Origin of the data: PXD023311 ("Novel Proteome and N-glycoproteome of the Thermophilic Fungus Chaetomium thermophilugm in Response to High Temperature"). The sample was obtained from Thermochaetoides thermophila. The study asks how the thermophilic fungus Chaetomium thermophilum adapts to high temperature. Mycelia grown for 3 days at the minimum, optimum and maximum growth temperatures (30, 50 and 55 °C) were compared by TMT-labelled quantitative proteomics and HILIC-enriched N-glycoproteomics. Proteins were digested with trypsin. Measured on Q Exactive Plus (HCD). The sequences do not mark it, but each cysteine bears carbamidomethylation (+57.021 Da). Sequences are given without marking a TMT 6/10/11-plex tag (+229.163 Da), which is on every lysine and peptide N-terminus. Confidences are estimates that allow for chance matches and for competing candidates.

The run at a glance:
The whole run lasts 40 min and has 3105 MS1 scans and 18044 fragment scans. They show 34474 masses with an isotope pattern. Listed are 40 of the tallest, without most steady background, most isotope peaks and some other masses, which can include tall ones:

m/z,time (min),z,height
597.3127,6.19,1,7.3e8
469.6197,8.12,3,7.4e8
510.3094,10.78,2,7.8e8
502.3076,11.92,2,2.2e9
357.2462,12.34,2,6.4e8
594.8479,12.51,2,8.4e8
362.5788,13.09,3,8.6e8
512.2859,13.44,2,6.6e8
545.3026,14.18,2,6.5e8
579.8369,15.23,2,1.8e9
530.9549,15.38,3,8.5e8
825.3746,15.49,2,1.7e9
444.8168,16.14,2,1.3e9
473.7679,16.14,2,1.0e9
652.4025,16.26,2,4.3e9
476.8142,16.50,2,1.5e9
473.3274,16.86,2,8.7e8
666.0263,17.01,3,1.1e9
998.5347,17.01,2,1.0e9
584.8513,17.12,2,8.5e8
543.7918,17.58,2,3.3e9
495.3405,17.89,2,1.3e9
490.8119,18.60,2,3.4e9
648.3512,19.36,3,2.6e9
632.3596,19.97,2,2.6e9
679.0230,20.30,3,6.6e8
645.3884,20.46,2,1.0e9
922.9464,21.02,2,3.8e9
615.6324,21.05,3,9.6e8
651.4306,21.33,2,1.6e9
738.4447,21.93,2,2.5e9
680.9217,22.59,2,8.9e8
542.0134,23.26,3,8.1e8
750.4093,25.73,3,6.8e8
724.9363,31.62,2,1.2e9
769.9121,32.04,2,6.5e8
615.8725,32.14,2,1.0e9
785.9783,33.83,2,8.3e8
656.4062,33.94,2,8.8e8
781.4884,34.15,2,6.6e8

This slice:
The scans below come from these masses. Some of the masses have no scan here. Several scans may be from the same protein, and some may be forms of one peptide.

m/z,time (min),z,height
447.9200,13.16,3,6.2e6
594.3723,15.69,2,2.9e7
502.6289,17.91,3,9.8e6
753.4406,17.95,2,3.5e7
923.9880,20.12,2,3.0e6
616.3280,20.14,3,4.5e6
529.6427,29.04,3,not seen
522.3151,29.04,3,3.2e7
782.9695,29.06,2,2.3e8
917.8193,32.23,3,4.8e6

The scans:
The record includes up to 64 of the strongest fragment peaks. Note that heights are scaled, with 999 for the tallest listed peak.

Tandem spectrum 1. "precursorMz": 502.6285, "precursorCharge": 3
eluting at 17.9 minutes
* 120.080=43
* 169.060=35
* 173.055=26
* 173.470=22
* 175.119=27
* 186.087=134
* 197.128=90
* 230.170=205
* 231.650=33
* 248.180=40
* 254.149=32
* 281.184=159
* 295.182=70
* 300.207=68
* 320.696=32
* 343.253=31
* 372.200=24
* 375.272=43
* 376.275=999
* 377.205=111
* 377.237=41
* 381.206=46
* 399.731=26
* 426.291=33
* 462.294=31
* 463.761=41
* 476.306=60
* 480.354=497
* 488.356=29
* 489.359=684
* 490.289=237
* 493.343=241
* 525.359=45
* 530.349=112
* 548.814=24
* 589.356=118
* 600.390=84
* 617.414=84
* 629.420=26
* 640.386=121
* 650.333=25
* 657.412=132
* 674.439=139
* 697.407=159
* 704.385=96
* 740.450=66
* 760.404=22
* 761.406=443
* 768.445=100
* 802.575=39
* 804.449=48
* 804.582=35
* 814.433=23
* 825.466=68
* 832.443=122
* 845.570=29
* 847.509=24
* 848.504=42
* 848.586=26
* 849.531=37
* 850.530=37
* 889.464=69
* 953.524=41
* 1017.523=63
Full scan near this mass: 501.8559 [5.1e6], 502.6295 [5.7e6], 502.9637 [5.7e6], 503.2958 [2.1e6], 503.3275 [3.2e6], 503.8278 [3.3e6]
ID: M(ox)LVDGAGQIK
Chance of being right: 0.99
From: T-complex protein 1 subunit zeta (CTHT_0019120, G0S2Z9, Chaetomium thermophilum)
Marked peaks:
376.275  y1
489.359  y2
617.414  y3
674.439  y4
377.205  b1
490.289  b2
589.356  b3
704.385  b4
761.406  b5
832.443  b6
889.464  b7
1017.523  b8
600.390  y3-NH3
657.412  y4-NH3
426.291  b2-CH4SO
525.359  b3-CH4SO
640.386  b4-CH4SO
697.407  b5-CH4SO
768.445  b6-CH4SO
814.433  b6-H2O
825.466  b7-CH4SO
953.524  b8-CH4SO
462.294  a2
804.449  a6
173.055  internal DG
186.087  internal GQ
230.170  cleaved tag

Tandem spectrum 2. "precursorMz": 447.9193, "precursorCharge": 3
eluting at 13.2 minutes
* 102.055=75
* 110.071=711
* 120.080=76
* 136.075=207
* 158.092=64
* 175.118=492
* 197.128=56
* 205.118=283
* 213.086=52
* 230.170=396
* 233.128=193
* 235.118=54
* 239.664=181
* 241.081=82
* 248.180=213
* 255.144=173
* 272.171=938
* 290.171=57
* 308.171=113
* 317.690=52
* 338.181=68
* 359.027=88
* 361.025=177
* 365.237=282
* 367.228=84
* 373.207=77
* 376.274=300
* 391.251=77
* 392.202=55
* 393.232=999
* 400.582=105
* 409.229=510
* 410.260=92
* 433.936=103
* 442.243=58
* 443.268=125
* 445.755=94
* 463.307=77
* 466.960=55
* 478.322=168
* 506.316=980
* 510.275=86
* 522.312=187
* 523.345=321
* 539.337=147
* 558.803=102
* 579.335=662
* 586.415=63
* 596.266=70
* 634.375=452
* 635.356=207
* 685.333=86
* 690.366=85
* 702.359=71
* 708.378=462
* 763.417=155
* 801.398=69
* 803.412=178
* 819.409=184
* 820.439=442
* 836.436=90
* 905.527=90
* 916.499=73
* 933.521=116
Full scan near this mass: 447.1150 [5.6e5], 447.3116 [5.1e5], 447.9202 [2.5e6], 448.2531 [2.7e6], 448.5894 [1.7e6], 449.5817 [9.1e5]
ID: YIQEGLHPR
Chance of being right: 0.99
From: T-complex protein 1 subunit zeta (CTHT_0019120, G0S2Z9, Chaetomium thermophilum)
Marked peaks:
175.118  y1
272.171  y2
409.229  y3
205.118  y3++
522.312  y4
579.335  y5
290.171  y5++
708.378  y6
836.436  y7
393.232  b1
506.316  b2
634.375  b3
763.417  b4
820.439  b5
933.521  b6
158.092  y1-NH3
255.144  y2-NH3
392.202  y3-NH3
690.366  y6-H2O
819.409  y7-NH3
803.412  b5-NH3
916.499  b6-NH3
365.237  a1
478.322  a2
905.527  a6
442.243  prec-NH3+++
235.118  internal HP
308.171  internal GLH
102.055  immonium E
110.071  immonium H
136.075  immonium Y
230.170  cleaved tag

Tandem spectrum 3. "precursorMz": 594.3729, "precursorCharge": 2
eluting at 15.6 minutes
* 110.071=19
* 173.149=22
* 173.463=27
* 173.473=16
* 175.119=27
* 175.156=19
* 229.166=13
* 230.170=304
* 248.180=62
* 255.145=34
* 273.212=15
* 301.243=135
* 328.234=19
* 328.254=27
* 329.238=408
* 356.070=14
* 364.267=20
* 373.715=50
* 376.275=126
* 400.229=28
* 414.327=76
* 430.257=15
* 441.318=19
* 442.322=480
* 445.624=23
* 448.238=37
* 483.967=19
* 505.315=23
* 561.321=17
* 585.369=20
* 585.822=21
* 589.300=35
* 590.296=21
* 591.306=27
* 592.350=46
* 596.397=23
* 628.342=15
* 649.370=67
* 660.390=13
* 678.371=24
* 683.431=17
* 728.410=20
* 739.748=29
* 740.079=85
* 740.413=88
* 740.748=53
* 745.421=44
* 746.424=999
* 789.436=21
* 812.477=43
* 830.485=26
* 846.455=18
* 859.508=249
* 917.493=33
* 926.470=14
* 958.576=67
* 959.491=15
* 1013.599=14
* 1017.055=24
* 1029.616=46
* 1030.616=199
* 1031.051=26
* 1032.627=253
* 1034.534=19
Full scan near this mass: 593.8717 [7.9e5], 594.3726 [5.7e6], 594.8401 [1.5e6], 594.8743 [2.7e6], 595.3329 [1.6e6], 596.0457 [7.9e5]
ID: VIPGSEK
Chance of being right: 0.99
From: Large ribosomal subunit protein mL45 (CTHT_0011970, G0S113, Chaetomium thermophilum)
Marked peaks:
376.275  y1
505.315  y2
592.350  y3
649.370  y4
746.424  y5
373.715  y5++
859.508  y6
430.257  y6++
329.238  b1
442.322  b2
596.397  b4
683.431  b5
812.477  b6
728.410  y5-H2O
301.243  a1
414.327  a2
585.369  prec-H2O++
230.170  cleaved tag

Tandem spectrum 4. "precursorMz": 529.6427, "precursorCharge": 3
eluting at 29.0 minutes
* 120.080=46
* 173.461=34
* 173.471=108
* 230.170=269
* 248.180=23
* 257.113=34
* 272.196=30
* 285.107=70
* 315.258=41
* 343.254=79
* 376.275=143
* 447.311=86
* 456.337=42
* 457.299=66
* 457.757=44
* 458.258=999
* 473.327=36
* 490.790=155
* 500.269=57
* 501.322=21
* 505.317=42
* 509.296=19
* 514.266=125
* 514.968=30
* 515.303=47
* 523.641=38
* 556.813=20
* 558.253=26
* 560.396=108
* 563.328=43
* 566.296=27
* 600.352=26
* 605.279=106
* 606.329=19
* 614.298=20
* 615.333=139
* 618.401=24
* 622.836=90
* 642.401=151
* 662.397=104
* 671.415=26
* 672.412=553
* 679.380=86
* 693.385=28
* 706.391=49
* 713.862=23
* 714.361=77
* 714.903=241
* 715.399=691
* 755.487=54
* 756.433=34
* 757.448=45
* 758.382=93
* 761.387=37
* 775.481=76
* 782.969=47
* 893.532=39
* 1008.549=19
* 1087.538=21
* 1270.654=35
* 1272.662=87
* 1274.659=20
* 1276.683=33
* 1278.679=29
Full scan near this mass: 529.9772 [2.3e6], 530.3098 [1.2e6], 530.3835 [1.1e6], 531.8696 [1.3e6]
ID: IITDGFEIAK with a sodium ion in place of a proton (+21.982 Da); the site is not settled
Chance of being right: 0.90
From: T-complex protein 1 subunit zeta (CTHT_0019120, G0S2Z9, Chaetomium thermophilum)
Marked peaks:
376.275  y1
447.311  y2
560.396  y3
458.258  y6++
566.296  y8++
622.836  y9++
343.254  b1
456.337  b2
672.412  b4
315.258  a1
523.641  prec-H2O+++
120.080  immonium F
230.170  cleaved tag

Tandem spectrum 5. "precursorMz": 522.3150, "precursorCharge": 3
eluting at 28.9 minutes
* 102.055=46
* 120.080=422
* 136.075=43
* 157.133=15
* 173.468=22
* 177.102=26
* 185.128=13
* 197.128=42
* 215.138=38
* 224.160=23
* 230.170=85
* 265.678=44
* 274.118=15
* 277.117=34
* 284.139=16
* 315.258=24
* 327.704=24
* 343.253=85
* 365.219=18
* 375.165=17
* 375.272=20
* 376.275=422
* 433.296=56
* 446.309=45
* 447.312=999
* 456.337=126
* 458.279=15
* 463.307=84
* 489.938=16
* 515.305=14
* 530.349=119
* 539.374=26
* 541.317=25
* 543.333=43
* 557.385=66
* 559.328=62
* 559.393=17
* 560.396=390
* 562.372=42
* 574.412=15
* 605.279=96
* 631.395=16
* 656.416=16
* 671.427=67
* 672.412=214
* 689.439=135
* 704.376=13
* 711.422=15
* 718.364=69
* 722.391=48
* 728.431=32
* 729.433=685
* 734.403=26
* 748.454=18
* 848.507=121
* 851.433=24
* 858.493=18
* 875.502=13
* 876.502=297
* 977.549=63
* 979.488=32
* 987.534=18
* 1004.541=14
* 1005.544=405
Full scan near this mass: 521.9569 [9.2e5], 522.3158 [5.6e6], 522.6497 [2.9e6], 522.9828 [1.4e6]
Against scan 4, the neutral mass is about 21.98 Da lighter. Recurring here: that scan's b1, b2, b4, y1, y2 and y3.
ID: IITDGFEIAK
Chance of being right: 0.99
From: T-complex protein 1 subunit zeta (CTHT_0019120, G0S2Z9, Chaetomium thermophilum)
Marked peaks:
376.275  y1
447.312  y2
224.160  y2++
560.396  y3
689.439  y4
343.253  b1
456.337  b2
557.385  b3
672.412  b4
729.433  b5
876.502  b6
1005.544  b7
671.427  y4-H2O
539.374  b3-H2O
711.422  b5-H2O
858.493  b6-H2O
987.534  b7-H2O
315.258  a1
848.507  a6
977.549  a7
157.133  internal IA-CO
185.128  internal IA
197.128  internal IT-H2O
215.138  internal IT
277.117  internal FE
102.055  immonium E
120.080  immonium F
230.170  cleaved tag
Likely also present: DLTYEQLFSQTPGK (4+, m/z 522.04): y2 433.296, b2 458.279, y3 530.349, b3 559.328, y4 631.395, b4 722.391, b5 851.433, b6 979.488

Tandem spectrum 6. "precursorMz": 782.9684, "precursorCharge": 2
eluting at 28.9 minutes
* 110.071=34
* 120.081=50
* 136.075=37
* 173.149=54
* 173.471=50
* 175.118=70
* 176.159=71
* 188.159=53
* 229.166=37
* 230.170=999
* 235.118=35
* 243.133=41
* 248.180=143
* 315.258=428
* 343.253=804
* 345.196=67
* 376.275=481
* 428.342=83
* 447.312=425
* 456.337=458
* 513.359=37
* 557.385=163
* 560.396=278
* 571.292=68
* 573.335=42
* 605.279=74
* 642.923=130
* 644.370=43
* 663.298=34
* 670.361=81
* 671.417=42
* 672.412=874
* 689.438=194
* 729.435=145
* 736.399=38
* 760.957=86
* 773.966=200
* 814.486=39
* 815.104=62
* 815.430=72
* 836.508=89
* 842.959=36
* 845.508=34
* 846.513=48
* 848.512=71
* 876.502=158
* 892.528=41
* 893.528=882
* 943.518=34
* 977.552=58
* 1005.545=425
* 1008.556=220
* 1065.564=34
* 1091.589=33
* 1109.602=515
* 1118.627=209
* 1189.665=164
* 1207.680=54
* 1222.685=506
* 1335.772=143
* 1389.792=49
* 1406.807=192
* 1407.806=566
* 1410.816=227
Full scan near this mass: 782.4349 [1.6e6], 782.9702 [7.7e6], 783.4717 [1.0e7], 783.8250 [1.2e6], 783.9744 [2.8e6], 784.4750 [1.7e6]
The same neutral mass as scan 5, at another charge and at about the same time. Recurring here: scan 5's b4, b5, b6, b7, y1, y2, y3 and y4.
ID: IITDGFEIAK
Chance of being right: 0.99
From: T-complex protein 1 subunit zeta (CTHT_0019120, G0S2Z9, Chaetomium thermophilum)
Marked peaks:
376.275  y1
447.312  y2
560.396  y3
689.438  y4
836.508  y5
893.528  y6
1008.556  y7
1109.602  y8
1222.685  y9
343.253  b1
456.337  b2
557.385  b3
672.412  b4
729.435  b5
876.502  b6
1005.545  b7
1118.627  b8
1189.665  b9
1091.589  y8-H2O
315.258  a1
428.342  a2
848.512  a6
977.552  a7
773.966  prec-H2O++
243.133  internal EI
120.081  immonium F
230.170  cleaved tag

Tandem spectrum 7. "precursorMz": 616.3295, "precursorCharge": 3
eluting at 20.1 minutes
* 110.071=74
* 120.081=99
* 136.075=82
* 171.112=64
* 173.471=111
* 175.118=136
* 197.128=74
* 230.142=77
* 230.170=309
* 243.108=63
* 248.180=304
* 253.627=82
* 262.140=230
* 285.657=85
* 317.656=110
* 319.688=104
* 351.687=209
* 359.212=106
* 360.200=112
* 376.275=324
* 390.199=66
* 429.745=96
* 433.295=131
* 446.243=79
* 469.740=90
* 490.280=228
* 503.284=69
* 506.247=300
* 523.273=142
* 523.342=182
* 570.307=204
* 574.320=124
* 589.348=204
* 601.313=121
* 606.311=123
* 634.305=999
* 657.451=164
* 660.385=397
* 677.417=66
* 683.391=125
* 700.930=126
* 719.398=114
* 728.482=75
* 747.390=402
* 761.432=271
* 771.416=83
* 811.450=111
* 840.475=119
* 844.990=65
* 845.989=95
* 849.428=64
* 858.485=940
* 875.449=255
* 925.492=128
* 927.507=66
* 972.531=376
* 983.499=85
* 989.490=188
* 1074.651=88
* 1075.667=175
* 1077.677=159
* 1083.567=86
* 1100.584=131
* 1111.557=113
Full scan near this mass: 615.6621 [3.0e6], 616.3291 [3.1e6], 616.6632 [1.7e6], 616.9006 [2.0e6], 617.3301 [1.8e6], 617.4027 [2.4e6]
ID: EM(ox)QIQNPTAVMIAR
Chance of being right: 0.99
From: T-complex protein 1 subunit zeta (CTHT_0019120, G0S2Z9, Chaetomium thermophilum)
Marked peaks:
175.118  y1
490.280  y4
589.348  y5
660.385  y6
761.432  y7
858.485  y8
429.745  y8++
972.531  y9
1100.584  y10
359.212  b1
506.247  b2
634.305  b3
747.390  b4
875.449  b5
989.490  b6
840.475  y8-H2O
1083.567  y10-NH3
570.307  b3-CH4SO
683.391  b4-CH4SO
811.450  b5-CH4SO
925.492  b6-CH4SO
606.311  a3
719.398  a4
171.112  internal AV
243.108  internal QN
230.170  cleaved tag

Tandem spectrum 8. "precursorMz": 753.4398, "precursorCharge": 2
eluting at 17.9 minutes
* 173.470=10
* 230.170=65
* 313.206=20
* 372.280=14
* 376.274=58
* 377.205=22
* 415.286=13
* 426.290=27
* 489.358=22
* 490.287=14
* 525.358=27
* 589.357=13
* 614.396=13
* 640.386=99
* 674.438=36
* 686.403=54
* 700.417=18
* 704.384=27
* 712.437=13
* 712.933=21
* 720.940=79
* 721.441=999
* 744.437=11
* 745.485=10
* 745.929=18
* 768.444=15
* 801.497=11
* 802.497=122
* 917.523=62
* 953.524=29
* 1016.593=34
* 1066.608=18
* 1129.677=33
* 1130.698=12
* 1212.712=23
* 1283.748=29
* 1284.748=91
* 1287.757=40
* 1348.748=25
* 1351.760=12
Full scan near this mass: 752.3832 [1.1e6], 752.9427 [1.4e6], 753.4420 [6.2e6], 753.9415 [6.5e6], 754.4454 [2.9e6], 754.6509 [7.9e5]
The same neutral mass as scan 1, in a different charge state and at about the same time. Recurring here: that scan's b1, b2, b3, b4, y1, y2 and y4.
ID: M(ox)LVDGAGQIK
Chance of being right: 0.99
From: T-complex protein 1 subunit zeta (CTHT_0019120, G0S2Z9, Chaetomium thermophilum)
Marked peaks:
376.274  y1
489.358  y2
674.438  y4
802.497  y6
917.523  y7
1016.593  y8
1129.677  y9
377.205  b1
490.287  b2
589.357  b3
704.384  b4
426.290  b2-CH4SO
525.358  b3-CH4SO
640.386  b4-CH4SO
768.444  b6-CH4SO
953.524  b8-CH4SO
1066.608  b9-CH4SO
721.441  prec-CH4SO++
744.437  prec-H2O++
230.170  cleaved tag

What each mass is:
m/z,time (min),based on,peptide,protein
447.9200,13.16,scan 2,YIQEGLHPR,T-complex protein 1 subunit zeta (G0S2Z9)
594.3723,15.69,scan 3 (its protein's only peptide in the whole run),VIPGSEK,Large ribosomal subunit protein mL45 (G0S113) (rests on one peptide)
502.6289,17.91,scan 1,M(ox)LVDGAGQIK,T-complex protein 1 subunit zeta (G0S2Z9)
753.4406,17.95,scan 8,M(ox)LVDGAGQIK,T-complex protein 1 subunit zeta (G0S2Z9)
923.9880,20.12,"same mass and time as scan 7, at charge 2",EM(ox)QIQNPTAVMIAR,T-complex protein 1 subunit zeta (G0S2Z9)
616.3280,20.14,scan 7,EM(ox)QIQNPTAVMIAR,T-complex protein 1 subunit zeta (G0S2Z9)
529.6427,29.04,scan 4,"IITDGFEIAK and a sodium ion in place of a proton (+21.982 Da), position not fixed by the fragments",T-complex protein 1 subunit zeta (G0S2Z9)
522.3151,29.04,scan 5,IITDGFEIAK,T-complex protein 1 subunit zeta (G0S2Z9)
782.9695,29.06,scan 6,IITDGFEIAK,T-complex protein 1 subunit zeta (G0S2Z9)
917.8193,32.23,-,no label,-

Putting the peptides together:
- Scans 1, 2, 4, 5, 6, 7 and 8: 4 peptides of T-complex protein 1 subunit zeta (CTHT_0019120, G0S2Z9, Chaetomium thermophilum). These scans cover residues 46-55, 66-79 and 109-127 of its 546 residues.